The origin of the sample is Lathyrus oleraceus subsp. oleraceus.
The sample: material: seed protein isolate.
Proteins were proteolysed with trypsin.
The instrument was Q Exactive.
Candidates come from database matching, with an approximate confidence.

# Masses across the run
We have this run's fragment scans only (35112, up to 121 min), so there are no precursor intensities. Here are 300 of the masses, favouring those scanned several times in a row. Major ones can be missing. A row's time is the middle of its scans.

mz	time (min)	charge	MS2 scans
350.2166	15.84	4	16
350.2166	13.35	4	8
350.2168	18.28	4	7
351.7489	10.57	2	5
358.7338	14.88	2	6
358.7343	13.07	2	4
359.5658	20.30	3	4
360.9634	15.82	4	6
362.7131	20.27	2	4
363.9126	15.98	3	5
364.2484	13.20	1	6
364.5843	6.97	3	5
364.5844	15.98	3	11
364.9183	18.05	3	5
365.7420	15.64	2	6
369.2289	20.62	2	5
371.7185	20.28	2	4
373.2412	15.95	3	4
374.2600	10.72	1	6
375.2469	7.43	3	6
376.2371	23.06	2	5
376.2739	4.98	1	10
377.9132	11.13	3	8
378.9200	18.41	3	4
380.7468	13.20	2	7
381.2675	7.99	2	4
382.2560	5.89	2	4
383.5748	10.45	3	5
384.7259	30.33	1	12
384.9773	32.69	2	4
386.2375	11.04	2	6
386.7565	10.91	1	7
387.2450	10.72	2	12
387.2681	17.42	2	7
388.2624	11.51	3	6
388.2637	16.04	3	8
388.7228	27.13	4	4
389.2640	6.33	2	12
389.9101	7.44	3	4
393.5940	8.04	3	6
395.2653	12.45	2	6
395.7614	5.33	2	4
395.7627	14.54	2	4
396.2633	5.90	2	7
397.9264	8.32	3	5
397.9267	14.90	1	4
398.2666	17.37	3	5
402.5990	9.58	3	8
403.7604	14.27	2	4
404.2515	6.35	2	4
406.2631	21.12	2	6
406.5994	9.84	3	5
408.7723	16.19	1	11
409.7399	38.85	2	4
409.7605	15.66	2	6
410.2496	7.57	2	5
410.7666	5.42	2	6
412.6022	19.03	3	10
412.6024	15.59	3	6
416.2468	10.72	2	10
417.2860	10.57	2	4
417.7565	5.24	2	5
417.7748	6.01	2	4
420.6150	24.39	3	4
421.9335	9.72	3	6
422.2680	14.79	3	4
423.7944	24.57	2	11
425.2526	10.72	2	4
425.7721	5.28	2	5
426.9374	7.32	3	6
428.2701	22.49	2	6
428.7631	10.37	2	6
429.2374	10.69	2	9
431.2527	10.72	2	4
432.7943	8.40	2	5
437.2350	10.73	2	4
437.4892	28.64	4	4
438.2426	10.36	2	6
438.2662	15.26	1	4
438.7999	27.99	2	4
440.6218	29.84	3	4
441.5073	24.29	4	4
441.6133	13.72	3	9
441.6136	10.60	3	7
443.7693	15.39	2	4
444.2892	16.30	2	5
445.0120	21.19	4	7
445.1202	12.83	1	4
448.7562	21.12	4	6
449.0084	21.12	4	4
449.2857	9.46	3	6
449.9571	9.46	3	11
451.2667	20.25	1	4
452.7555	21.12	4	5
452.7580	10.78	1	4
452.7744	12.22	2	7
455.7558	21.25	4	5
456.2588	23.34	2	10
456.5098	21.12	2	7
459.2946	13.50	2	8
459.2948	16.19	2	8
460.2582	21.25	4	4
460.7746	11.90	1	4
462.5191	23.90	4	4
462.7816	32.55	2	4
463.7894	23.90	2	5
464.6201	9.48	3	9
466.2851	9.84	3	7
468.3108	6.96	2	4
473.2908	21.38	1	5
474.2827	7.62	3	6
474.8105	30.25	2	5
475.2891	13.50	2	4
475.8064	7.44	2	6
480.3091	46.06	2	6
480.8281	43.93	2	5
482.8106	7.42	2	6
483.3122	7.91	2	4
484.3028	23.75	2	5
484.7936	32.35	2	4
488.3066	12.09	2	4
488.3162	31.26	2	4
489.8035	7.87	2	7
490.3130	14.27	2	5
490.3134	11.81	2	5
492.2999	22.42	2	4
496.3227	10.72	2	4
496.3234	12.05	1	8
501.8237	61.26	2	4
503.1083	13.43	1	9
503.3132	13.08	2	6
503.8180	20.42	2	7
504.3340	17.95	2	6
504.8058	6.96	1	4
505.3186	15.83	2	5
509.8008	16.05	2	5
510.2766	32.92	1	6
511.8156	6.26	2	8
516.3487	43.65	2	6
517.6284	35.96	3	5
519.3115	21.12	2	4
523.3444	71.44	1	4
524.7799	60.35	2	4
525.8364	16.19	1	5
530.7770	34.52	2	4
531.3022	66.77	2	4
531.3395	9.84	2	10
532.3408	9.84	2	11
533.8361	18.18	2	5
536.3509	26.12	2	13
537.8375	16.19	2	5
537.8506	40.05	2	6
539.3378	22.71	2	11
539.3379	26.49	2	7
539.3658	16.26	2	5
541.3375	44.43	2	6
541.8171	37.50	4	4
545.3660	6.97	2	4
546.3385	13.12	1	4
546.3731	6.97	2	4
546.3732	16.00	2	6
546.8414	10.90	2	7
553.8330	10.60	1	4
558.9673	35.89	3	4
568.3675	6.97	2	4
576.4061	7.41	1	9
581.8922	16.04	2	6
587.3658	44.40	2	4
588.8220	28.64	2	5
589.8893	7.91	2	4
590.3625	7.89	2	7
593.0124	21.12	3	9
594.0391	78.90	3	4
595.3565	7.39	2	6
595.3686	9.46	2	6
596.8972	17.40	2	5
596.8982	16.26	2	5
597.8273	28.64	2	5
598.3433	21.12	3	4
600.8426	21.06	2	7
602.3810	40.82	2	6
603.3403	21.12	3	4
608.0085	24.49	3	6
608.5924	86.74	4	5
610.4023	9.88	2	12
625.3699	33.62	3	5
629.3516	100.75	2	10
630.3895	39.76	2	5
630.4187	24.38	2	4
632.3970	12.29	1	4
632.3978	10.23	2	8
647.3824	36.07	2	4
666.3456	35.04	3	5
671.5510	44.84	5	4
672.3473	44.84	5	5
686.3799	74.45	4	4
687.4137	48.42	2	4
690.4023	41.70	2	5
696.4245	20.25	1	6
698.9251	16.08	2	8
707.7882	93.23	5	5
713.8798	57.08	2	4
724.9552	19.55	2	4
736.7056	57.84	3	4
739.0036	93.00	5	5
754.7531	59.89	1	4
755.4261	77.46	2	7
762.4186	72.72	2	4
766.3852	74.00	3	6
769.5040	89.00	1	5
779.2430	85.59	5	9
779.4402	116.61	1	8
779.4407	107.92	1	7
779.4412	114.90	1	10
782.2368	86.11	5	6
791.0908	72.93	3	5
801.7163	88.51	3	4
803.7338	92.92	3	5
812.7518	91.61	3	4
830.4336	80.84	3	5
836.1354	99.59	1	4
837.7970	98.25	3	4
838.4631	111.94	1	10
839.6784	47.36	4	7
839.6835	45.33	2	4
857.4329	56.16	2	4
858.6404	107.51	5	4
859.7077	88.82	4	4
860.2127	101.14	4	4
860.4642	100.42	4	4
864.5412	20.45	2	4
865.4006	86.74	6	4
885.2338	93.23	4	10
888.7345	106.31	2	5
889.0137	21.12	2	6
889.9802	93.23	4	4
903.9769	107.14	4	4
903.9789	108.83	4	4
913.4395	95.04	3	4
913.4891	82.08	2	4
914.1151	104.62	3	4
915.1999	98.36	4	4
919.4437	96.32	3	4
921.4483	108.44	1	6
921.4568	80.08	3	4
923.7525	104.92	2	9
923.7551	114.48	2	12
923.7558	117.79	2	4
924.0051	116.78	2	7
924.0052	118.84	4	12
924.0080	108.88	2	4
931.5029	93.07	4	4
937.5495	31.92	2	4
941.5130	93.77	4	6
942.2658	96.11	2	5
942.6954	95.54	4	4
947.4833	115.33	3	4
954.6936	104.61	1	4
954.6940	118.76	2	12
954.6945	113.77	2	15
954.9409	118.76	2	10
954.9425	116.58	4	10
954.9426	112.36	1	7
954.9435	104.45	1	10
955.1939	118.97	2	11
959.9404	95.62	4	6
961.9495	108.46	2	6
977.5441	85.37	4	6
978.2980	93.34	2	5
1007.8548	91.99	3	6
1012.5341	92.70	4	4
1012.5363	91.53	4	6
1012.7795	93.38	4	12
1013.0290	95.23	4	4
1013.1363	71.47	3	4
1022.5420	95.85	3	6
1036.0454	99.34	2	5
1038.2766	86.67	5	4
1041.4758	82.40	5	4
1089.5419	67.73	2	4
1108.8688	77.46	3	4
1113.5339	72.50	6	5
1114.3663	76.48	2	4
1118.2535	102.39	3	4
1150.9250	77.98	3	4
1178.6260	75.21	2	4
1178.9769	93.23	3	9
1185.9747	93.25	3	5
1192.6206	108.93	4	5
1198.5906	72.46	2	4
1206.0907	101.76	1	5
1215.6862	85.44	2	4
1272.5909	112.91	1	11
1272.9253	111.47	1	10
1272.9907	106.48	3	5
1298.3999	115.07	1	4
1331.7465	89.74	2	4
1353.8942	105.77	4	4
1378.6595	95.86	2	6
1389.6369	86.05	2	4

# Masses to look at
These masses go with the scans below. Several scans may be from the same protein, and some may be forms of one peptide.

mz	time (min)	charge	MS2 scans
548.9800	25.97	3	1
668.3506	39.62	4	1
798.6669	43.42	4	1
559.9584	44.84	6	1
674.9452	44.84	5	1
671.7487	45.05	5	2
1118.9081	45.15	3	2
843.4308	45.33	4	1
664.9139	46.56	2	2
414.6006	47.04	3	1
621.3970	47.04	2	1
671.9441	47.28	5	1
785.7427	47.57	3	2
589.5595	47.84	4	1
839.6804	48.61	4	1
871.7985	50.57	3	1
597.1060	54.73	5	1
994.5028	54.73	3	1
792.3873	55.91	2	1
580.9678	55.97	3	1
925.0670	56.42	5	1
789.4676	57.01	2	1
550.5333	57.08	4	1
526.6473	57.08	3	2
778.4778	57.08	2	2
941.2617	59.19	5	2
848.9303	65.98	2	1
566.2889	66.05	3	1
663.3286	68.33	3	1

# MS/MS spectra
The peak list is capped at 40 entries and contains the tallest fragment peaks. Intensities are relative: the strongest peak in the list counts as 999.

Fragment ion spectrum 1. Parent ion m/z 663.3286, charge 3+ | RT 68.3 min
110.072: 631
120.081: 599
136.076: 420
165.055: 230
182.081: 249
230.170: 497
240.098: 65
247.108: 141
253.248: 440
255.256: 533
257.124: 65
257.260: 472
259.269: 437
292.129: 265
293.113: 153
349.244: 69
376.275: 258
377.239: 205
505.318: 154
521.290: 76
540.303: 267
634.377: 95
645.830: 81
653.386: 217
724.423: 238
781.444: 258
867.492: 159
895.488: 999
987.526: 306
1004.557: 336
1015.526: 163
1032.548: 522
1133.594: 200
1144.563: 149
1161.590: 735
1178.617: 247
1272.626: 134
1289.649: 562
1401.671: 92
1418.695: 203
Rank 1: [TMT6plex]-FYLAGNHEQEFLQY, 99%
Annotation: 895.488 = b6, 1161.590 = b8, 110.072 = H immonium, 120.081 = F immonium, 1289.649 = b9, 1032.548 = b7, 230.170 = tag ion, 136.076 = Y immonium, 1004.557 = a7, 540.303 = b2, 292.129 = y2-H2O, 781.444 = b5, 182.081 = y1, 724.423 = b4, 653.386 = b3, 377.239 = b1, 1418.695 = b10, 1133.594 = a8, 1015.526 = b7-NH3, 867.492 = a6, 293.113 = y2-NH3, 1144.563 = b8-NH3, 1272.626 = b9-NH3, 1401.671 = b10-NH3, 349.244 = a1

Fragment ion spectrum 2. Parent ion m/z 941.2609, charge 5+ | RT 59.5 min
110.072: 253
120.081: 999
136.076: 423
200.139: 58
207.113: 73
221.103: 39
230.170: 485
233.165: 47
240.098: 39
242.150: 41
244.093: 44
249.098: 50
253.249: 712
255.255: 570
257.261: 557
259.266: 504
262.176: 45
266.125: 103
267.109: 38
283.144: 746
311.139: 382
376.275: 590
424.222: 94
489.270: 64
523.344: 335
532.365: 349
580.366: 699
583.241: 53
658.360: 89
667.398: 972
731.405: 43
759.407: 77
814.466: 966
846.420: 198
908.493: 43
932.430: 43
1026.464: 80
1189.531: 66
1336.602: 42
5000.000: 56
Rank 1: FYLAGNHEQEFLQYQHQQGGK[TMT6plex]QEQENEGNNIFSGFK[TMT6plex], 90%
Annotation: 120.081 = F immonium, 667.398 = y4, 814.466 = y5, 283.144 = a2, 580.366 = y3, 376.275 = y1, 230.170 = tag ion, 136.076 = Y immonium, 311.139 = b2, 523.344 = y2, 110.072 = H immonium, 266.125 = int QH, 424.222 = b3, 1189.531 = b10, 249.098 = int HE-H2O, 262.176 = y2++, 244.093 = int EN, 932.430 = b8, 1336.602 = b11, 242.150 = int LQ, 267.109 = int HE

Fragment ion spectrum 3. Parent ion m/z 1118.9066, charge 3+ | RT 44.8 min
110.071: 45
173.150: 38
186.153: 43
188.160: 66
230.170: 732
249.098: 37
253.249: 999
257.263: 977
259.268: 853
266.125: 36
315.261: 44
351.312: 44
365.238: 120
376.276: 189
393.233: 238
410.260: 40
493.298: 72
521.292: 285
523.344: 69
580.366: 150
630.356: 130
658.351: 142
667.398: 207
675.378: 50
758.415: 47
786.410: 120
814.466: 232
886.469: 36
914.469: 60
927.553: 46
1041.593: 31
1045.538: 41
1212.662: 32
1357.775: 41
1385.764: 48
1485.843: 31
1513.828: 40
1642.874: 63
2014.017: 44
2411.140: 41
Against scan 2, this peptide measures about 1347.57 Da lighter. Recurring here: scan 2's y1, y2, y3, y4 and y5.
Rank 1: [TMT6plex]-YQHQQGGK[TMT6plex]QEQENEGNNIFSGFK[TMT6plex], 99%
Annotation: 230.170 = tag ion, 521.292 = b2, 393.233 = b1, 814.466 = y5, 667.398 = y4, 376.276 = y1, 580.366 = y3, 658.351 = b3, 630.356 = a3, 365.238 = a1, 786.410 = b4, 493.298 = a2, 523.344 = y2, 1642.874 = b10, 914.469 = b5, 1385.764 = b8, 758.415 = a4, 927.553 = y6, 110.071 = H immonium, 2014.017 = b13, 1357.775 = a8, 2411.140 = b17-NH3, 1513.828 = b9, 886.469 = a5, 1212.662 = y9, 1041.593 = y7

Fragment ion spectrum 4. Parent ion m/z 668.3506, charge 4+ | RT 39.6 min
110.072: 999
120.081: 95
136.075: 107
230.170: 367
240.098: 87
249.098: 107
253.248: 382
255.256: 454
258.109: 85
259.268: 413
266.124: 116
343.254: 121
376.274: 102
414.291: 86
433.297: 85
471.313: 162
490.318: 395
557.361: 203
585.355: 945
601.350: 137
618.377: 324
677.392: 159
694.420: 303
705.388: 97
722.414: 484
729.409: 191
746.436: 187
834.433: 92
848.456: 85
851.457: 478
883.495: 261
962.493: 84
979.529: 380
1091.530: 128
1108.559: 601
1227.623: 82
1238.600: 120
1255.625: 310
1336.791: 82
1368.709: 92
Rank 1: [TMT6plex]-LAGNHEQEFLQYQHQQGGK[TMT6plex], 99%
Annotation: 110.072 = H immonium, 585.355 = b4, 1108.559 = b8, 722.414 = b5, 851.457 = b6, 490.318 = y3, 230.170 = tag ion, 618.377 = y4, 1255.625 = b9, 694.420 = a5, 883.495 = y6, 557.361 = a4, 729.409 = y5-NH3, 746.436 = y5, 471.313 = b3, 601.350 = y4-NH3, 1091.530 = b8-NH3, 343.254 = b1, 1238.600 = b9-NH3, 266.124 = int QH, 136.075 = Y immonium, 376.274 = y1, 705.388 = b5-NH3, 120.081 = F immonium, 834.433 = b6-NH3, 1368.709 = b10, 240.098 = int EQ-H2O, 414.291 = b2, 258.109 = int EQ, 433.297 = y2, 962.493 = b7-NH3

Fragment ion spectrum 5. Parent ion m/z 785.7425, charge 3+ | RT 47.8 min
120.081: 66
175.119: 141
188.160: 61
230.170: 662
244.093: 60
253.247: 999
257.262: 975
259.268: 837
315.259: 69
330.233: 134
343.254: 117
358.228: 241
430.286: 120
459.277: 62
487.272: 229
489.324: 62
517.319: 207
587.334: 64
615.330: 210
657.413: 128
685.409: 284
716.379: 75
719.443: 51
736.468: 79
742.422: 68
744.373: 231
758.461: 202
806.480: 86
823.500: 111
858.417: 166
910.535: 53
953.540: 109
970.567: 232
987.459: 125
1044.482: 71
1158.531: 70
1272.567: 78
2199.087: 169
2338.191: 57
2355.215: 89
Rank 1: [TMT6plex]-QEQENEGNNIFSGFK[TMT6plex]R, 99%
Annotation: 230.170 = tag ion, 358.228 = b1, 970.567 = y6, 744.373 = b4, 487.272 = b2, 615.330 = b3, 858.417 = b5, 175.119 = y1, 330.233 = a1, 987.459 = b6, 823.500 = y5, 953.540 = y6-NH3, 2355.215 = precursor, 806.480 = y5-NH3, 736.468 = y4, 1272.567 = b9, 716.379 = a4, 1044.482 = b7, 1158.531 = b8, 120.081 = F immonium, 587.334 = a3, 459.277 = a2, 719.443 = y4-NH3

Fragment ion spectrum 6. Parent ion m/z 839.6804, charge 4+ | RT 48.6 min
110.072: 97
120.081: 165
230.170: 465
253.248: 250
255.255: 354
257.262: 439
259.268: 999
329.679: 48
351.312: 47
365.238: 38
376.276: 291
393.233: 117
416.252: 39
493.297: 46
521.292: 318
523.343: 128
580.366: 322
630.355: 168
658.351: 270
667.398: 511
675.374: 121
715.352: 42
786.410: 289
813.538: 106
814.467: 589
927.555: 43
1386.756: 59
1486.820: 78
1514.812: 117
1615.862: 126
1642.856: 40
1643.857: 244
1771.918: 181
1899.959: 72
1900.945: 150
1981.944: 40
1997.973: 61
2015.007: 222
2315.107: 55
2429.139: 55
Against scan 3, this peptide measures about 0.99 Da heavier. Shared peaks include that scan's b3, b4, y1, y2, y3, y4, y5 and y6. Shifted by that mass: that scan's b8 to 1386.756, b9 to 1514.812, b10 to 1643.857, b13 to 2015.007.
Rank 1: [TMT6plex]-YQHQQ[Deamidated]GGK[TMT6plex]QEQENEGNNIFSGFK[TMT6plex], 70%; alternatively [TMT6plex]-YQHQQGGK[TMT6plex]Q[Deamidated]EQENEGNNIFSGFK[TMT6plex], 20%
These differ only in where the modification sits.
Annotation (best match): 814.467 = y5, 667.398 = y4, 230.170 = tag ion, 580.366 = y3, 521.292 = b2, 376.276 = y1, 786.410 = b4, 658.351 = b3, 1643.857 = b10, 2015.007 = b13, 1771.918 = b11, 630.355 = a3, 120.081 = F immonium, 1900.945 = b12, 523.343 = y2, 1615.862 = a10, 393.233 = b1, 1514.812 = b9, 110.072 = H immonium, 1486.820 = a9, 1997.973 = b13-NH3, 1386.756 = b8, 2429.139 = b17, 2315.107 = b16, 329.679 = b3++, 493.297 = a2, 927.555 = y6, 715.352 = b14+++, 365.238 = a1

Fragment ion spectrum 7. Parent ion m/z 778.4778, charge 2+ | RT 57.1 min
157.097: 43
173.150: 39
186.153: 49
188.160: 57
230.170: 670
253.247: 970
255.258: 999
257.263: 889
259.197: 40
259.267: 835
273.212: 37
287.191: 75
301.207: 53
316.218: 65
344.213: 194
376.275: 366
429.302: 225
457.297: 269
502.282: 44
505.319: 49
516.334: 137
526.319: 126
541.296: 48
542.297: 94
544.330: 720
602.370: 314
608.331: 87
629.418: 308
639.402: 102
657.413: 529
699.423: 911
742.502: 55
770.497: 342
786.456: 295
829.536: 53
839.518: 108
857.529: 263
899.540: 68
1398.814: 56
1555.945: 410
Rank 1: [TMT6plex]-GGLSIISPPEK[TMT6plex], 99%
Annotation: 699.423 = y4, 544.330 = b4, 230.170 = tag ion, 657.413 = b5, 1555.945 = precursor, 376.275 = y1, 770.497 = b6, 602.370 = y3, 629.418 = a5, 786.456 = y5, 457.297 = b3, 857.529 = b7, 429.302 = a3, 344.213 = b2, 516.334 = a4, 526.319 = b4-H2O, 839.518 = b7-H2O, 639.402 = b5-H2O, 287.191 = b1, 899.540 = y6, 316.218 = a2, 742.502 = a6, 829.536 = a7, 505.319 = y2, 259.197 = a1

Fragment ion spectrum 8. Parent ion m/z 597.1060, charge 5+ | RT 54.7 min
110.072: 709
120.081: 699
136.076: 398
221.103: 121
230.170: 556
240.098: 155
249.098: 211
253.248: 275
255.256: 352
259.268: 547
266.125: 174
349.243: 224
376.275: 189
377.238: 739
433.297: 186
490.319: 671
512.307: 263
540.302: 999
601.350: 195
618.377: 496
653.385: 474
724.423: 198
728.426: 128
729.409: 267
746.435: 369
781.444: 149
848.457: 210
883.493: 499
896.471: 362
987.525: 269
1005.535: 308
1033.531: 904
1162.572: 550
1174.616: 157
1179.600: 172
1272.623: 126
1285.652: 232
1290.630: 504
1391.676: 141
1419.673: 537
Relative to scan 4, this peptide measures about 311.12 Da heavier. Shared peaks include scan 4's y1, y2, y3, y4, y5 and y6. Moved by the same mass: scan 4's b4 to 896.471 (b6 here), b5 to 1033.531 (b7 here), b6 to 1162.572 (b8 here), b8 to 1419.673 (b10 here).
Rank 1: [TMT6plex]-FYLAGN[Deamidated]HEQEFLQYQHQQGGK[TMT6plex], 99%
Annotation: 540.302 = b2, 1033.531 = b7, 377.238 = b1, 110.072 = H immonium, 120.081 = F immonium, 490.319 = y3, 230.170 = tag ion, 1162.572 = b8, 1419.673 = b10, 1290.630 = b9, 883.493 = y6, 618.377 = y4, 653.385 = b3, 136.076 = Y immonium, 746.435 = y5, 896.471 = b6, 1005.535 = a7, 729.409 = y5-NH3, 512.307 = a2, 1285.652 = y9-NH3, 349.243 = a1, 724.423 = b4, 601.350 = y4-NH3, 376.275 = y1, 433.297 = y2, 266.125 = int QH, 1174.616 = y8, 781.444 = b5, 1391.676 = a10, 1272.623 = b9-H2O

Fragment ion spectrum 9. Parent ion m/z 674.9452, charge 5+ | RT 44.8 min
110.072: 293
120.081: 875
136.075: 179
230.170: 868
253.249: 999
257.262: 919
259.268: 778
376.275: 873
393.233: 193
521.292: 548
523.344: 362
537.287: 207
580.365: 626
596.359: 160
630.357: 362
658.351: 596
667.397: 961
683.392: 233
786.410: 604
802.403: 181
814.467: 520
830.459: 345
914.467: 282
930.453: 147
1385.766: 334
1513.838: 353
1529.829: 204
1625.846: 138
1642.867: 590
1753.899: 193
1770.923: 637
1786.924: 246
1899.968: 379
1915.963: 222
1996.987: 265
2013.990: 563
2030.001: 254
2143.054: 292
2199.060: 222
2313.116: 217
Rank 1: not identified

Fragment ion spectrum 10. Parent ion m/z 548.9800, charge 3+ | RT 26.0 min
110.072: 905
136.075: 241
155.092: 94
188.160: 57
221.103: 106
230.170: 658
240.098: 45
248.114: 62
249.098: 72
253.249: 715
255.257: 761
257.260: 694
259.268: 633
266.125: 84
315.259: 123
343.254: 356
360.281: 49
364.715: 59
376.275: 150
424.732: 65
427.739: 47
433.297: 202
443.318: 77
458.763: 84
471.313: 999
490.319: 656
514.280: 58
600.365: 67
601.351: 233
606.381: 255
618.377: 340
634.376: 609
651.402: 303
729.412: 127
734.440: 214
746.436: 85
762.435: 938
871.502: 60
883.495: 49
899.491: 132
Against scan 4, this peptide measures about 1025.46 Da lighter. Recurring here: scan 4's b1, y1, y2, y3, y4, y5 and y6.
Rank 1: [TMT6plex]-LQYQHQQGGK[TMT6plex], 99%
Annotation: 471.313 = b2, 762.435 = b4, 110.072 = H immonium, 230.170 = tag ion, 490.319 = y3, 634.376 = b3, 343.254 = b1, 618.377 = y4, 606.381 = a3, 136.075 = Y immonium, 601.351 = y4-NH3, 734.440 = a4, 433.297 = y2, 376.275 = y1, 899.491 = b5, 729.412 = y5-NH3, 315.259 = a1, 746.436 = y5, 266.125 = int QH, 443.318 = a2, 600.365 = y4-H2O, 871.502 = a5, 514.280 = b6++, 883.495 = y6

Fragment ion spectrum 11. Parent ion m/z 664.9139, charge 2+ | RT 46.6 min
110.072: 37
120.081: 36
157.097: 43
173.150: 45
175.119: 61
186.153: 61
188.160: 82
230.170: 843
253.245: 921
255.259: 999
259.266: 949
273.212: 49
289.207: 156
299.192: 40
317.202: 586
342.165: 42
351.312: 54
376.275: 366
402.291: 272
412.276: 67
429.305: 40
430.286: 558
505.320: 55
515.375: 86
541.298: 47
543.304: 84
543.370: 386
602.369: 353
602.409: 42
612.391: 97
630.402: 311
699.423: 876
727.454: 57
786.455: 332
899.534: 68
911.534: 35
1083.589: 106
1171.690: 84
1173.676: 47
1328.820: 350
Compared with scan 7, the neutral mass is about 227.13 Da lighter. Recurring here: scan 7's y1, y2, y3, y4, y5 and y6. Moved by the same mass: that scan's b4 to 317.202 (b1 here), b5 to 430.286 (b2 here), b6 to 543.370 (b3 here), b7 to 630.402 (b4 here).
Rank 1: [TMT6plex]-SIISPPEK[TMT6plex], 99%
Annotation: 699.423 = y4, 230.170 = tag ion, 317.202 = b1, 430.286 = b2, 543.370 = b3, 376.275 = y1, 602.369 = y3, 1328.820 = precursor, 786.455 = y5, 630.402 = b4, 402.291 = a2, 289.207 = a1, 612.391 = b4-H2O, 515.375 = a3, 899.534 = y6, 412.276 = b2-H2O, 727.454 = b5, 505.320 = y2, 602.409 = a4

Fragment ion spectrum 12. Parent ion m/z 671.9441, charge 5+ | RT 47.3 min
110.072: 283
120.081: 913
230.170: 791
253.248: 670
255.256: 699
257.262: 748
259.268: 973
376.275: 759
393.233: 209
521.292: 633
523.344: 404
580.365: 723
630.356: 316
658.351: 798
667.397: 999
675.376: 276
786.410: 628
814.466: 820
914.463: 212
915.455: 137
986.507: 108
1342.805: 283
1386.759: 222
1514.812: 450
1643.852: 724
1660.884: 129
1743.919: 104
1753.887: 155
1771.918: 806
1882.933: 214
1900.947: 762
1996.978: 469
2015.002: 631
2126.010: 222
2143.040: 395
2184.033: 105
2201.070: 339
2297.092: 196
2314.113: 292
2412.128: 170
Relative to scan 3, the neutral mass is about 0.99 Da heavier. Shared peaks include scan 3's b2, b3, b4, y1, y2, y3, y4 and y5. Moved by the same mass: scan 3's b5 to 915.455, b8 to 1386.759, b9 to 1514.812, b10 to 1643.852, b13 to 2015.002.
Rank 1: [TMT6plex]-YQHQQ[Deamidated]GGK[TMT6plex]QEQENEGNNIFSGFK[TMT6plex], 55%; alternatively [TMT6plex]-YQHQQGGK[TMT6plex]Q[Deamidated]EQENEGNNIFSGFK[TMT6plex], 15%; alternatively [TMT6plex]-YQHQQGGK[TMT6plex]QEQEN[Deamidated]EGNNIFSGFK[TMT6plex], 5%; alternatively [TMT6plex]-YQHQQGGK[TMT6plex]QEQENEGN[Deamidated]NIFSGFK[TMT6plex], 5%
These differ only in where the modification sits.
Annotation (best match): 667.397 = y4, 120.081 = F immonium, 814.466 = y5, 1771.918 = b11, 658.351 = b3, 230.170 = tag ion, 1900.947 = b12, 376.275 = y1, 1643.852 = b10, 580.365 = y3, 521.292 = b2, 2015.002 = b13, 786.410 = b4, 1996.978 = b13-H2O, 1514.812 = b9, 523.344 = y2, 2201.070 = b15, 630.356 = a3, 110.072 = H immonium, 1386.759 = b8, 1882.933 = b12-H2O, 393.233 = b1, 2297.092 = b16-H2O, 2412.128 = b17-NH3, 915.455 = b5, 2184.033 = b15-NH3, 1743.919 = a11

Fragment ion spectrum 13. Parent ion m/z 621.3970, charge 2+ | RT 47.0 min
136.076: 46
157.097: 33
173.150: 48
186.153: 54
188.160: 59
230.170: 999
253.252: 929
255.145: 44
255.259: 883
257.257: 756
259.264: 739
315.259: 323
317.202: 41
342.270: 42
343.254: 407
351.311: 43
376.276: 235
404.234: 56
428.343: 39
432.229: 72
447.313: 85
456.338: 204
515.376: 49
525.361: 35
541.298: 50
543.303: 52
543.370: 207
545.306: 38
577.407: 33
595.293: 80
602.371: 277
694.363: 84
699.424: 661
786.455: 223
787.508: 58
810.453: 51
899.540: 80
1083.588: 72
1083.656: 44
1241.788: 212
Compared with scan 11, this peptide measures about 87.03 Da lighter. Recurring here: scan 11's y1, y3, y4, y5 and y6. Moved by the same mass: that scan's b2 to 343.254 (b1 here), b3 to 456.338 (b2 here), b4 to 543.370 (b3 here).
Rank 1: [TMT6plex]-IISPPEK[TMT6plex], 98%
Annotation: 230.170 = tag ion, 699.424 = y4, 343.254 = b1, 315.259 = a1, 602.371 = y3, 376.276 = y1, 786.455 = y5, 1241.788 = precursor, 543.370 = b3, 456.338 = b2, 899.540 = y6, 515.376 = a3, 428.343 = a2, 525.361 = b3-H2O

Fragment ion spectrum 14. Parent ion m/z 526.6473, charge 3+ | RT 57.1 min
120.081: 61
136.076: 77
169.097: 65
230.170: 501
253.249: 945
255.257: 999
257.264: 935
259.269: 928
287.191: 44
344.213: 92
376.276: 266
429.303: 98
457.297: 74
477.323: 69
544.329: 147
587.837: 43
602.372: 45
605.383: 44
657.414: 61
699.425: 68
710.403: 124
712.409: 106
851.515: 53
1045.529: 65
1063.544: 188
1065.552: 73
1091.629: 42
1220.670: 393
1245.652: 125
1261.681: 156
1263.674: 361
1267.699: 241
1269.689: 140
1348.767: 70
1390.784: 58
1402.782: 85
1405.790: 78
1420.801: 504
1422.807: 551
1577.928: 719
Rank 1: unassigned

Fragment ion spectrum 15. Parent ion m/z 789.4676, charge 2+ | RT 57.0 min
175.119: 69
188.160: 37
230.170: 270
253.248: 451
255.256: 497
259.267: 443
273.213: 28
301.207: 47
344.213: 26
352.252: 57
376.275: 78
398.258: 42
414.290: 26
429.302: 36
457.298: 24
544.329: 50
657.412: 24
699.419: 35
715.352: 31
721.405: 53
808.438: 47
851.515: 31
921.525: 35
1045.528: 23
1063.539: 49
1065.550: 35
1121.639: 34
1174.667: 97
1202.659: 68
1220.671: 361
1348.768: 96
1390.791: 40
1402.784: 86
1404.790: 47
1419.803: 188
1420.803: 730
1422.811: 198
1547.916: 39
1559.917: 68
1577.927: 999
Rank 1: [TMT6plex]-GGLSIISPPEK[TMT6plex], carrying a sodium ion in place of a proton (+21.982 Da) at an undetermined site, 40%
Annotation: 1577.927 = precursor, 230.170 = tag ion, 1174.667 = a10, 376.275 = y1, 1202.659 = b10, 721.405 = y4, 544.329 = b4, 808.438 = y5, 429.302 = a3, 921.525 = y6, 1121.639 = y8, 344.213 = b2, 657.412 = b5, 457.298 = b3

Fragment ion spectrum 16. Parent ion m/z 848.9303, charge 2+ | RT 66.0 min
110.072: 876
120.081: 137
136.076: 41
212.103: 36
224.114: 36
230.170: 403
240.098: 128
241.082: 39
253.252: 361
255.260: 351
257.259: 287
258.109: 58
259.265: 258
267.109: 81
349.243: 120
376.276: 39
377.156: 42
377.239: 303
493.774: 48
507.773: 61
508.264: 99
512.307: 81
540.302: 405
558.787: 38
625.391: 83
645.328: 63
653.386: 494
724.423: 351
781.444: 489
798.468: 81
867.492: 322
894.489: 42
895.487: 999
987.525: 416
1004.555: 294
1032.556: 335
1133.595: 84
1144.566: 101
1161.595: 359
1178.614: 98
Compared with scan 1, the neutral mass is about 291.12 Da lighter. Recurring here: that scan's b1, b2, b3, b4, b5, b6, b7 and b8.
Rank 1: [TMT6plex]-FYLAGNHEQEFL, 99%
Annotation: 895.487 = b6, 110.072 = H immonium, 653.386 = b3, 781.444 = b5, 540.302 = b2, 230.170 = tag ion, 1161.595 = b8, 724.423 = b4, 1032.556 = b7, 867.492 = a6, 377.239 = b1, 1004.555 = a7, 120.081 = F immonium, 240.098 = int EQ-H2O, 349.243 = a1, 1144.566 = b8-NH3, 508.264 = b7-NH3++, 1133.595 = a8, 625.391 = a3, 267.109 = int HE, 512.307 = a2, 645.328 = b9++, 507.773 = b7-H2O++, 258.109 = int EQ, 136.076 = Y immonium

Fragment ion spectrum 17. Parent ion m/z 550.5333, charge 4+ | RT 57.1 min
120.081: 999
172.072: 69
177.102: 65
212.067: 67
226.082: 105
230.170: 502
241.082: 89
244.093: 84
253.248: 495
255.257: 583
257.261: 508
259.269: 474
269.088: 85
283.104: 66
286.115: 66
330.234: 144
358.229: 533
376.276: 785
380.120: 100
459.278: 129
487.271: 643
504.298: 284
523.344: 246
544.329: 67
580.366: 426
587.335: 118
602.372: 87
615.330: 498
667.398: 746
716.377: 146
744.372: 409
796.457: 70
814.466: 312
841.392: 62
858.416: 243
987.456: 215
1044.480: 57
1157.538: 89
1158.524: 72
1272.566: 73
Against scan 5, this peptide measures about 156.10 Da lighter. Shared peaks include that scan's b2, b3, b4, b5, b6, b7, b8 and b9. Moved by the same mass: that scan's y4 to 580.366 (y3 here), y5 to 667.398 (y4 here), y6 to 814.466 (y5 here).
Rank 1: [TMT6plex]-QEQENEGNNIFSGFK[TMT6plex], 99%
Annotation: 120.081 = F immonium, 376.276 = y1, 667.398 = y4, 487.271 = b2, 358.229 = b1, 230.170 = tag ion, 615.330 = b3, 580.366 = y3, 744.372 = b4, 814.466 = y5, 523.344 = y2, 858.416 = b5, 987.456 = b6, 716.377 = a4, 330.234 = a1, 459.278 = a2, 587.335 = a3, 226.082 = int EN-H2O, 244.093 = int EN, 1272.566 = b9, 1158.524 = b8, 796.457 = y5-H2O, 172.072 = int GN, 286.115 = int GNN, 841.392 = b5-NH3, 1044.480 = b7

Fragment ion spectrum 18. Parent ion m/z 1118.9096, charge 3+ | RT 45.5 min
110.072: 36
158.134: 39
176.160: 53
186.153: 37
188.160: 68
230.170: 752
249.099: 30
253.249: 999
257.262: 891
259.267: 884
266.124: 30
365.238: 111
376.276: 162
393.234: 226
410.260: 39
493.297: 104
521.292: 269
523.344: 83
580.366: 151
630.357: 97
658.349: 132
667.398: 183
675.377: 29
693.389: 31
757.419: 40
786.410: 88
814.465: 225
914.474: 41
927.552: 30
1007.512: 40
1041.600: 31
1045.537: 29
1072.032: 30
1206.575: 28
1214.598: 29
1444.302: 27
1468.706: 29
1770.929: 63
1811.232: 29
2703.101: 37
The same precursor as scan 3. The peaks in common include that scan's b5, y1, y2, y3, y4, y5, y6 and y7.
Rank 1: [TMT6plex]-YQHQQGGK[TMT6plex]QEQENEGNNIFSGFK[TMT6plex], 99%
Annotation: 230.170 = tag ion, 521.292 = b2, 393.234 = b1, 814.465 = y5, 667.398 = y4, 376.276 = y1, 580.366 = y3, 658.349 = b3, 365.238 = a1, 493.297 = a2, 630.357 = a3, 786.410 = b4, 523.344 = y2, 1770.929 = b11, 914.474 = b5, 1007.512 = b13++, 757.419 = b9++, 110.072 = H immonium, 693.389 = b8++, 1041.600 = y7, 927.552 = y6, 1072.032 = b14++

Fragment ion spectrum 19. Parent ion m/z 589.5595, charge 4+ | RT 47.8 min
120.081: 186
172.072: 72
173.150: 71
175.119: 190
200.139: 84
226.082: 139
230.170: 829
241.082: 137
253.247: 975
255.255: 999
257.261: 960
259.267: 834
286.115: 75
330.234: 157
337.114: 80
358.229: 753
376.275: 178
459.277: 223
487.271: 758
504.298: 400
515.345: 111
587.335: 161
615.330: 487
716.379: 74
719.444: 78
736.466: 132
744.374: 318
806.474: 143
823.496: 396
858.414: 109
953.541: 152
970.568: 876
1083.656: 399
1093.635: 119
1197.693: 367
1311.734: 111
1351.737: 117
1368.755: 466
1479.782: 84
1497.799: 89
The same neutral mass as scan 5, at another charge and at about the same time. Shared peaks include scan 5's b2, b3, b4, b5, y1, y4, y5 and y6.
Rank 1: [TMT6plex]-QEQENEGNNIFSGFK[TMT6plex]R, 99%
Annotation: 970.568 = y6, 230.170 = tag ion, 487.271 = b2, 358.229 = b1, 615.330 = b3, 1368.755 = y10, 1083.656 = y7, 823.496 = y5, 1197.693 = y8, 744.374 = b4, 459.277 = a2, 175.119 = y1, 120.081 = F immonium, 587.335 = a3, 330.234 = a1, 953.541 = y6-NH3, 806.474 = y5-NH3, 736.466 = y4, 1351.737 = y10-NH3, 515.345 = y2-NH3, 1311.734 = y9, 858.414 = b5, 1497.799 = y11, 1479.782 = y11-H2O, 719.444 = y4-NH3, 286.115 = int GNN, 716.379 = a4, 172.072 = int GN

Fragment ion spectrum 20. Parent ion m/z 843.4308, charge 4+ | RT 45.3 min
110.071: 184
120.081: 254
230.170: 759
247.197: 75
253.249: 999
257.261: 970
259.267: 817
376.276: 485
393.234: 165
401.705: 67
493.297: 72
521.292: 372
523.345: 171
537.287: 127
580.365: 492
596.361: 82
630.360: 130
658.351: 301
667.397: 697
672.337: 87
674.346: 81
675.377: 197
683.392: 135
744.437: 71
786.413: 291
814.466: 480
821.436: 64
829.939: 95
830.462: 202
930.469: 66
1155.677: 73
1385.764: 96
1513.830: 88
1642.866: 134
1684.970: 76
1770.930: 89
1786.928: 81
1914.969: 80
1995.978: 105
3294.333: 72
Rank 1: unidentified

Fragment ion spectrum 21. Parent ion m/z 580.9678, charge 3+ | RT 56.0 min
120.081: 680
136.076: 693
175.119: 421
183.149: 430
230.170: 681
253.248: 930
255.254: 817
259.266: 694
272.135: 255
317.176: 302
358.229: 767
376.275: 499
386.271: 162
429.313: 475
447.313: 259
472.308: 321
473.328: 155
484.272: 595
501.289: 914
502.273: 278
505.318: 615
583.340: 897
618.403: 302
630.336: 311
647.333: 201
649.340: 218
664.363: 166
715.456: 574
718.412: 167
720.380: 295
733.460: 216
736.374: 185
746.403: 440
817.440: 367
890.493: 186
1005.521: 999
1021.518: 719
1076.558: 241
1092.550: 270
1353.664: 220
Rank 1: [TMT6plex]-RDYLEDAFNVNR, 99%
Annotation: 1021.518 = b6, 136.076 = Y immonium, 230.170 = tag ion, 120.081 = F immonium, 484.272 = b2-NH3, 175.119 = y1, 720.380 = y6, 502.273 = y4, 1092.550 = b7, 272.135 = y2-NH3, 1353.664 = b9, 649.340 = y5, 647.333 = b3-NH3, 664.363 = b3, 386.271 = b1

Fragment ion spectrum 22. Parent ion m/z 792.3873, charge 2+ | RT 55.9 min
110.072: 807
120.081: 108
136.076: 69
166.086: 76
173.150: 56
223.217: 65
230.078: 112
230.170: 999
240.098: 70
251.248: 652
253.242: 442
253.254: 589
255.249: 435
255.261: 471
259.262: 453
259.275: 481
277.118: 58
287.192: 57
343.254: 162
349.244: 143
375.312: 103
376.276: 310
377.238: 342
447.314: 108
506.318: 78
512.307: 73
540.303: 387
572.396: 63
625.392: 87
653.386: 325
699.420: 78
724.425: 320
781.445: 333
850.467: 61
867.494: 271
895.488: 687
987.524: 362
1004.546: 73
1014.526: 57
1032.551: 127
Compared with scan 16, this peptide measures about 113.09 Da lighter. Shared peaks include that scan's b1, b2, b3, b4, b5, b6 and b7.
Rank 1: [TMT6plex]-FYLAGNHEQEF, 99%
Annotation: 230.170 = tag ion, 110.072 = H immonium, 895.488 = b6, 540.303 = b2, 377.238 = b1, 781.445 = b5, 653.386 = b3, 724.425 = b4, 867.494 = a6, 349.244 = a1, 1032.551 = b7, 120.081 = F immonium, 625.392 = a3, 166.086 = y1, 512.307 = a2, 1004.546 = a7, 136.076 = Y immonium, 277.118 = y2-H2O

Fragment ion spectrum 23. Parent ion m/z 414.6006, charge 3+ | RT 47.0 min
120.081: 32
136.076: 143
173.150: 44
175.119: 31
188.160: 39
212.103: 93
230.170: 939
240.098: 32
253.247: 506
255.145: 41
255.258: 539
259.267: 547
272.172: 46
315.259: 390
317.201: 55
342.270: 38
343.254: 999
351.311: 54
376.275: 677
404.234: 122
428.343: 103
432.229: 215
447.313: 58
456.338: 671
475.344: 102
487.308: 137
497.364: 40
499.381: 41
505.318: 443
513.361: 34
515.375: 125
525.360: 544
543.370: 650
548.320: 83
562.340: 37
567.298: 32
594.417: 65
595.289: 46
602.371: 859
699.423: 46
The same neutral mass as scan 13, in a different charge state and at about the same time. Shared peaks include scan 13's b1, b2, b3, y1, y3 and y4.
Rank 1: [TMT6plex]-IISPPEK[TMT6plex], 99%
Annotation: 343.254 = b1, 230.170 = tag ion, 602.371 = y3, 376.275 = y1, 456.338 = b2, 543.370 = b3, 525.360 = b3-H2O, 505.318 = y2, 315.259 = a1, 487.308 = y2-H2O, 515.375 = a3, 428.343 = a2, 699.423 = y4

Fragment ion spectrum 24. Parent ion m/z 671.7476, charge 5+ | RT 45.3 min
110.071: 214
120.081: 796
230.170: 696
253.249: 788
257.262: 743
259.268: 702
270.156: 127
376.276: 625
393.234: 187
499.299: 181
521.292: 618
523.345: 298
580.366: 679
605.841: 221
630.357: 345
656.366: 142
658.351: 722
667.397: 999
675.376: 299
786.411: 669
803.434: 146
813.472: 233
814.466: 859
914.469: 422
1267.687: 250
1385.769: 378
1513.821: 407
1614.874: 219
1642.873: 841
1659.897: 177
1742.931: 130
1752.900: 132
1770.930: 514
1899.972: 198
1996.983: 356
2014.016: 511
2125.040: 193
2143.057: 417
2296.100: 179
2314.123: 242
The same neutral mass as scan 3, in a different charge state. The peaks in common include scan 3's b9, b10, b13, y1, y2, y3, y4 and y5.
Rank 1: [TMT6plex]-YQHQQGGK[TMT6plex]QEQENEGNNIFSGFK[TMT6plex], 99%
Annotation: 667.397 = y4, 814.466 = y5, 1642.873 = b10, 120.081 = F immonium, 658.351 = b3, 230.170 = tag ion, 580.366 = y3, 786.411 = b4, 376.276 = y1, 521.292 = b2, 1770.930 = b11, 2014.016 = b13, 914.469 = b5, 2143.057 = b14, 1513.821 = b9, 1385.769 = b8, 1996.983 = b13-NH3, 630.357 = a3, 523.345 = y2, 2314.123 = b16, 1614.874 = a10, 110.071 = H immonium, 1899.972 = b12, 2125.040 = b14-H2O, 393.234 = b1, 2296.100 = b16-H2O, 1742.931 = a11

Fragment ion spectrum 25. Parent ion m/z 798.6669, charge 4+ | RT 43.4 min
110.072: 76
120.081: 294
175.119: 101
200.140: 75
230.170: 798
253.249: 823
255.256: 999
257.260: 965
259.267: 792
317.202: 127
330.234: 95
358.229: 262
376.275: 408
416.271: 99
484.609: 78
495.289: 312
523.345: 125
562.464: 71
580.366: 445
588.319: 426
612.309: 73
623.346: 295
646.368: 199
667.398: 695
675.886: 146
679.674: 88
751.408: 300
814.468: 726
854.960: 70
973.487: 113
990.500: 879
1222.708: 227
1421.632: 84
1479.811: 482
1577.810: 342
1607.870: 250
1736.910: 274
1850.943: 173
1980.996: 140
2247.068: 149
Compared with scan 3, this peptide measures about 163.06 Da lighter. Recurring here: that scan's y1, y2, y3, y4 and y5. Moved by the same mass: that scan's b2 to 358.229 (b1 here), b3 to 495.289 (b2 here), b4 to 623.346 (b3 here), b5 to 751.408 (b4 here), b8 to 1222.708 (b7 here).
Rank 1: [TMT6plex]-QHQQGGK[TMT6plex]QEQENEGNNIFSGFK[TMT6plex], 99%
Annotation: 990.500 = b13++, 230.170 = tag ion, 814.468 = y5, 667.398 = y4, 1479.811 = b9, 580.366 = y3, 376.275 = y1, 495.289 = b2, 751.408 = b4, 623.346 = b3, 120.081 = F immonium, 1736.910 = b11, 358.229 = b1, 1607.870 = b10, 1222.708 = b7, 1850.943 = b12, 675.886 = b8++, 523.345 = y2, 330.234 = a1, 679.674 = b14+++, 110.072 = H immonium

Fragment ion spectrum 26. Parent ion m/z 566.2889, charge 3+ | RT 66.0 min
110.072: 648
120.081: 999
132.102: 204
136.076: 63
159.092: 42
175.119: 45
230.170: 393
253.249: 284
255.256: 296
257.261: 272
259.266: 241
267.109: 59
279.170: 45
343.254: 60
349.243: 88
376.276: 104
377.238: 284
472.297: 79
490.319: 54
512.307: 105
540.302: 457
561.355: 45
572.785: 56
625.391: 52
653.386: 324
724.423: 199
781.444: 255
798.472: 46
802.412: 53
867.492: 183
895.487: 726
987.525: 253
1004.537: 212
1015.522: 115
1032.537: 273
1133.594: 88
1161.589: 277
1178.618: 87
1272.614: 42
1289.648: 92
The same neutral mass as scan 16, at another charge and at about the same time. Shared peaks include scan 16's b1, b2, b3, b4, b5, b6, b7 and b8.
Rank 1: [TMT6plex]-FYLAGNHEQEFL, 99%
Annotation: 120.081 = F immonium, 895.487 = b6, 110.072 = H immonium, 540.302 = b2, 230.170 = tag ion, 653.386 = b3, 377.238 = b1, 1161.589 = b8, 1032.537 = b7, 781.444 = b5, 132.102 = y1, 724.423 = b4, 867.492 = a6, 1015.522 = b7-NH3, 512.307 = a2, 1289.648 = b9, 349.243 = a1, 1133.594 = a8, 136.076 = Y immonium, 267.109 = int HE, 572.785 = b8-NH3++, 625.391 = a3, 279.170 = y2, 1272.614 = b9-NH3

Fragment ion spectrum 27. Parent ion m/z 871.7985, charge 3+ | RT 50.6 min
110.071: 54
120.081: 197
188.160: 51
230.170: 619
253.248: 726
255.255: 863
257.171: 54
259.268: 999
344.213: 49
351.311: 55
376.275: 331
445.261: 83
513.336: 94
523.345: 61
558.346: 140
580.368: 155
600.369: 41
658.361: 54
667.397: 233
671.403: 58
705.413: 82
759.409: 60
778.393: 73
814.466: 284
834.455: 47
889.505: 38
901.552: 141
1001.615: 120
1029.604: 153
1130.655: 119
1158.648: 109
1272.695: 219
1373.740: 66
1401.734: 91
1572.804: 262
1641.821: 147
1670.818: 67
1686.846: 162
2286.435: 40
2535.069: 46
Relative to scan 17, this peptide measures about 414.27 Da heavier. Shared peaks include scan 17's y1, y2, y3, y4 and y5. Moved by the same mass: that scan's b2 to 901.552 (b4 here), b3 to 1029.604 (b5 here), b4 to 1158.648 (b6 here), b5 to 1272.695 (b7 here), b6 to 1401.734 (b8 here).
Rank 1: [TMT6plex]-GK[TMT6plex]QEQENEGNNIFSGFK[TMT6plex], 99%
Annotation: 230.170 = tag ion, 376.275 = y1, 814.466 = y5, 1572.804 = b10, 667.397 = y4, 1272.695 = b7, 120.081 = F immonium, 1686.846 = b11, 580.368 = y3, 1029.604 = b5, 901.552 = b4, 1001.615 = a5, 1130.655 = a6, 1158.648 = b6, 1401.734 = b8, 778.393 = b10-NH3++, 1373.740 = a8, 523.345 = y2

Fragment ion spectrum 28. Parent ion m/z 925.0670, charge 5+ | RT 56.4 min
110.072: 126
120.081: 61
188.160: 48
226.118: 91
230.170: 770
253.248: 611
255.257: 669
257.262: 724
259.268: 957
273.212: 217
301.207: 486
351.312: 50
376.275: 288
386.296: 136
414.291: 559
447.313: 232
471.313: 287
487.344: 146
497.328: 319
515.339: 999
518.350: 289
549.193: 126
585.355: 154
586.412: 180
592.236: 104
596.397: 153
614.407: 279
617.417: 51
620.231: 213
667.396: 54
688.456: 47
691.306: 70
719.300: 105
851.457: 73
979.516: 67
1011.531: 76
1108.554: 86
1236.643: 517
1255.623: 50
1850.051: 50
Compared with scan 2, the neutral mass is about 80.97 Da lighter. The peaks in common include scan 2's y1 and y4. Moved by the same mass: that scan's b8 to 851.457 (b6 here), b10 to 1108.554 (b8 here), b11 to 1255.623 (b9 here).
Rank 1: [TMT6plex]-LAGNHEQEFLQYQHQQGGK[TMT6plex]QEQENEGNNIFSGFK[TMT6plex], 90%
Annotation: 230.170 = tag ion, 414.291 = b2, 376.275 = y1, 471.313 = b3, 585.355 = b4, 386.296 = a2, 110.072 = H immonium, 1108.554 = b8, 851.457 = b6, 979.516 = b7, 120.081 = F immonium, 667.396 = y4, 1255.623 = b9

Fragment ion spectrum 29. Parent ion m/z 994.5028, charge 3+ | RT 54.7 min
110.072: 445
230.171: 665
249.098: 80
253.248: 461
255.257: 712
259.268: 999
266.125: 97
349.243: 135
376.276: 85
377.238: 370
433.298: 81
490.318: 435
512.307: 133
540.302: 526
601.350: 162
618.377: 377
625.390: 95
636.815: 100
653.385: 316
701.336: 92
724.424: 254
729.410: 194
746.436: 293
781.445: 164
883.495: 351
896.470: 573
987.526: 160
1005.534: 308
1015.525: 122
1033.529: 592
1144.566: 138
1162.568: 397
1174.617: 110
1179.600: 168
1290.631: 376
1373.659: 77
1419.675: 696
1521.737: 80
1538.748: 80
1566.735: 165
Same neutral mass as scan 8, in a different charge state and at about the same time. The peaks in common include that scan's b10, y1, y2, y3, y4, y5, y6 and y8.
Rank 1: [TMT6plex]-FYLAGN[Deamidated]HEQEFLQYQHQQGGK[TMT6plex], 99%
Annotation: 1419.675 = b10, 230.171 = tag ion, 1033.529 = b7, 896.470 = b6, 540.302 = b2, 110.072 = H immonium, 490.318 = y3, 1162.568 = b8, 618.377 = y4, 1290.631 = b9, 377.238 = b1, 883.495 = y6, 653.385 = b3, 1005.534 = a7, 746.436 = y5, 724.424 = b4, 729.410 = y5-NH3, 1566.735 = b11, 781.445 = b5, 601.350 = y4-NH3, 1144.566 = b8-H2O, 349.243 = a1, 512.307 = a2, 1015.525 = b7-H2O, 1174.617 = y8, 636.815 = b9-H2O++, 266.125 = int QH, 625.390 = a3, 701.336 = b10-H2O++, 376.276 = y1, 433.298 = y2, 1538.748 = a11

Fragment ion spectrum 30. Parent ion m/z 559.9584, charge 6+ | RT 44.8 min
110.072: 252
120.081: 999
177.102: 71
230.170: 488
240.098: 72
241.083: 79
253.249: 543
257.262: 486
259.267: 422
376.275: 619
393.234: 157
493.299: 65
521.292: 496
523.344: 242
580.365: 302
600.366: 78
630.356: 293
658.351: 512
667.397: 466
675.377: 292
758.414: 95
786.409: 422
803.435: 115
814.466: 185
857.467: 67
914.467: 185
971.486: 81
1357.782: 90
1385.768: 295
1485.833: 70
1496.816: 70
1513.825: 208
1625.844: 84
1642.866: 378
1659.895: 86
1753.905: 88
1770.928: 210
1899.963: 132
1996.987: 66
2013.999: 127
Same neutral mass as scan 18, in a different charge state. Shared peaks include that scan's b4, b5, b11, y1, y2, y3, y4 and y5.
Rank 1: [TMT6plex]-YQHQQGGK[TMT6plex]QEQENEGNNIFSGFK[TMT6plex], 99%
Annotation: 120.081 = F immonium, 376.275 = y1, 658.351 = b3, 521.292 = b2, 230.170 = tag ion, 667.397 = y4, 786.409 = b4, 1642.866 = b10, 580.365 = y3, 1385.768 = b8, 630.356 = a3, 110.072 = H immonium, 523.344 = y2, 1770.928 = b11, 1513.825 = b9, 914.467 = b5, 814.466 = y5, 393.234 = b1, 1899.963 = b12, 2013.999 = b13, 758.414 = a4, 1357.782 = a8, 1753.905 = b11-NH3, 1625.844 = b10-NH3, 971.486 = b6, 600.366 = int QGGK[TMT6plex], 1485.833 = a9, 1996.987 = b13-NH3, 493.299 = a2

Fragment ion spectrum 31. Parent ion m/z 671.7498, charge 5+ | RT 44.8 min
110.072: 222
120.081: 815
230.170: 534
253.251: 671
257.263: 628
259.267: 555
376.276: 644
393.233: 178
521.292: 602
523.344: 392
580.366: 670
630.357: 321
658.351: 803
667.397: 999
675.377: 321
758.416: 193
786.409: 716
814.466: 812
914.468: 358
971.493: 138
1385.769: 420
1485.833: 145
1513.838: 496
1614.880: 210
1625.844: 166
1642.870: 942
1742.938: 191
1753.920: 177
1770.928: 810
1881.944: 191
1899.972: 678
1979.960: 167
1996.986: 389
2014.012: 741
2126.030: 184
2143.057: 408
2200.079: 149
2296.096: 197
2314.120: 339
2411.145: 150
The same neutral mass as scan 18, in a different charge state. Shared peaks include scan 18's b4, b5, b11, y1, y2, y3, y4 and y5.
Rank 1: [TMT6plex]-YQHQQGGK[TMT6plex]QEQENEGNNIFSGFK[TMT6plex], 99%
Annotation: 667.397 = y4, 1642.870 = b10, 120.081 = F immonium, 814.466 = y5, 1770.928 = b11, 658.351 = b3, 2014.012 = b13, 786.409 = b4, 1899.972 = b12, 580.366 = y3, 376.276 = y1, 521.292 = b2, 230.170 = tag ion, 1513.838 = b9, 1385.769 = b8, 2143.057 = b14, 523.344 = y2, 1996.986 = b13-NH3, 914.468 = b5, 2314.120 = b16, 630.357 = a3, 110.072 = H immonium, 1614.880 = a10, 2296.096 = b16-H2O, 758.416 = a4, 1742.938 = a11, 2126.030 = b14-NH3, 393.233 = b1, 1625.844 = b10-NH3, 2411.145 = b17-NH3, 2200.079 = b15, 1485.833 = a9, 971.493 = b6

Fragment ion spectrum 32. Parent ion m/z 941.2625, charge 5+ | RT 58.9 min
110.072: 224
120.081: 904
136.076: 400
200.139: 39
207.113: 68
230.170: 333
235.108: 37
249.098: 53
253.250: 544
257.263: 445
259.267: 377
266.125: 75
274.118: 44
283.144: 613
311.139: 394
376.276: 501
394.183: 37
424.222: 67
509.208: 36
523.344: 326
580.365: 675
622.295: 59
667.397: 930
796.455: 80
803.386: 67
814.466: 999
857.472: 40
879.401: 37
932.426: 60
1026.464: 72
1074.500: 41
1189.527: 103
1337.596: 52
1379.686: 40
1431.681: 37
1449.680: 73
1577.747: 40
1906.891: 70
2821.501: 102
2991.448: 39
Same precursor as scan 2. Shared peaks include scan 2's b3, b8, b10, y1, y2, y3, y4 and y5.
Rank 1: FYLAGNHEQEFLQYQHQQGGK[TMT6plex]QEQENEGNNIFSGFK[TMT6plex], 90%
Annotation: 814.466 = y5, 667.397 = y4, 120.081 = F immonium, 580.365 = y3, 283.144 = a2, 376.276 = y1, 136.076 = Y immonium, 311.139 = b2, 230.170 = tag ion, 523.344 = y2, 110.072 = H immonium, 1189.527 = b10, 796.455 = y5-H2O, 266.125 = int QH, 1449.680 = b12, 207.113 = int FS-CO, 424.222 = b3, 803.386 = b7, 932.426 = b8, 1577.747 = b13, 394.183 = int QHQ, 1431.681 = b12-H2O, 235.108 = int FS, 509.208 = int NHEQ

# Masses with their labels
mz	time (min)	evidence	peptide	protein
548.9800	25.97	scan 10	[TMT6plex]-LQYQHQQGGK[TMT6plex]	LEGA
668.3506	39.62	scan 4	[TMT6plex]-LAGNHEQEFLQYQHQQGGK[TMT6plex]	LEGA
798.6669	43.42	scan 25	[TMT6plex]-QHQQGGK[TMT6plex]QEQENEGNNIFSGFK[TMT6plex]	LEGA (or a close relative)
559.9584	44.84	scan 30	[TMT6plex]-YQHQQGGK[TMT6plex]QEQENEGNNIFSGFK[TMT6plex]	LEGA (or a close relative)
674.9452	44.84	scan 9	unknown	-
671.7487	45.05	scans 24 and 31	[TMT6plex]-YQHQQGGK[TMT6plex]QEQENEGNNIFSGFK[TMT6plex]	LEGA (or a close relative)
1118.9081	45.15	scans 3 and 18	[TMT6plex]-YQHQQGGK[TMT6plex]QEQENEGNNIFSGFK[TMT6plex]	LEGA (or a close relative)
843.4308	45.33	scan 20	unknown	-
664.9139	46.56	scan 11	[TMT6plex]-SIISPPEK[TMT6plex]	LEGA (or a close relative)
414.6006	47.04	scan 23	[TMT6plex]-IISPPEK[TMT6plex]	LEGA (or a close relative)
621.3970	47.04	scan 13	[TMT6plex]-IISPPEK[TMT6plex]	LEGA (or a close relative)
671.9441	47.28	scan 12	[TMT6plex]-YQHQQ[Deamidated]GGK[TMT6plex]QEQENEGNNIFSGFK[TMT6plex] (site uncertain)	LEGA (or a close relative)
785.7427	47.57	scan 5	[TMT6plex]-QEQENEGNNIFSGFK[TMT6plex]R	LEGA (or a close relative)
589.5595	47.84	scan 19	[TMT6plex]-QEQENEGNNIFSGFK[TMT6plex]R	LEGA (or a close relative)
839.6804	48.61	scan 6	[TMT6plex]-YQHQQ[Deamidated]GGK[TMT6plex]QEQENEGNNIFSGFK[TMT6plex] (site uncertain)	LEGA (or a close relative)
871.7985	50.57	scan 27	[TMT6plex]-GK[TMT6plex]QEQENEGNNIFSGFK[TMT6plex]	LEGA (or a close relative)
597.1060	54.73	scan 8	[TMT6plex]-FYLAGN[Deamidated]HEQEFLQYQHQQGGK[TMT6plex]	LEGA
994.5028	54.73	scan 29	[TMT6plex]-FYLAGN[Deamidated]HEQEFLQYQHQQGGK[TMT6plex]	LEGA
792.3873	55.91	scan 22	[TMT6plex]-FYLAGNHEQEF	LEGA (or a close relative)
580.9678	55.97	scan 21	[TMT6plex]-RDYLEDAFNVNR	LEGA
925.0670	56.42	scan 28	[TMT6plex]-LAGNHEQEFLQYQHQQGGK[TMT6plex]QEQENEGNNIFSGFK[TMT6plex]	LEGA
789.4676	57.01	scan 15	[TMT6plex]-GGLSIISPPEK[TMT6plex] + a sodium ion in place of a proton (+21.982 Da) (site open) (only a guess)	LEGA (or a close relative), if the peptide is right
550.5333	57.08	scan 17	[TMT6plex]-QEQENEGNNIFSGFK[TMT6plex]	LEGA (or a close relative)
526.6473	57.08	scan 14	unknown	-
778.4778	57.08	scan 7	[TMT6plex]-GGLSIISPPEK[TMT6plex]	LEGA (or a close relative)
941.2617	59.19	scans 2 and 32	FYLAGNHEQEFLQYQHQQGGK[TMT6plex]QEQENEGNNIFSGFK[TMT6plex]	LEGA
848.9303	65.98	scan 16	[TMT6plex]-FYLAGNHEQEFL	LEGA (or a close relative)
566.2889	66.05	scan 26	[TMT6plex]-FYLAGNHEQEFL	LEGA (or a close relative)
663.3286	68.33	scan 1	[TMT6plex]-FYLAGNHEQEFLQY	LEGA

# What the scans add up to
- Scans 1, 2, 3, 4, 5, 6, 7, 8, 10, 11, 12, 13, 16, 17, 18, 19, 21, 22, 23, 24, 25, 26, 27, 28, 29, 30, 31 and 32: 17 peptides of Legumin A (LEGA, P02857). These scans cover residues 181-228 and 251-261 of its 517 residues. 10 of the peptides could also come from a close relative. Scan 15 may belong here too.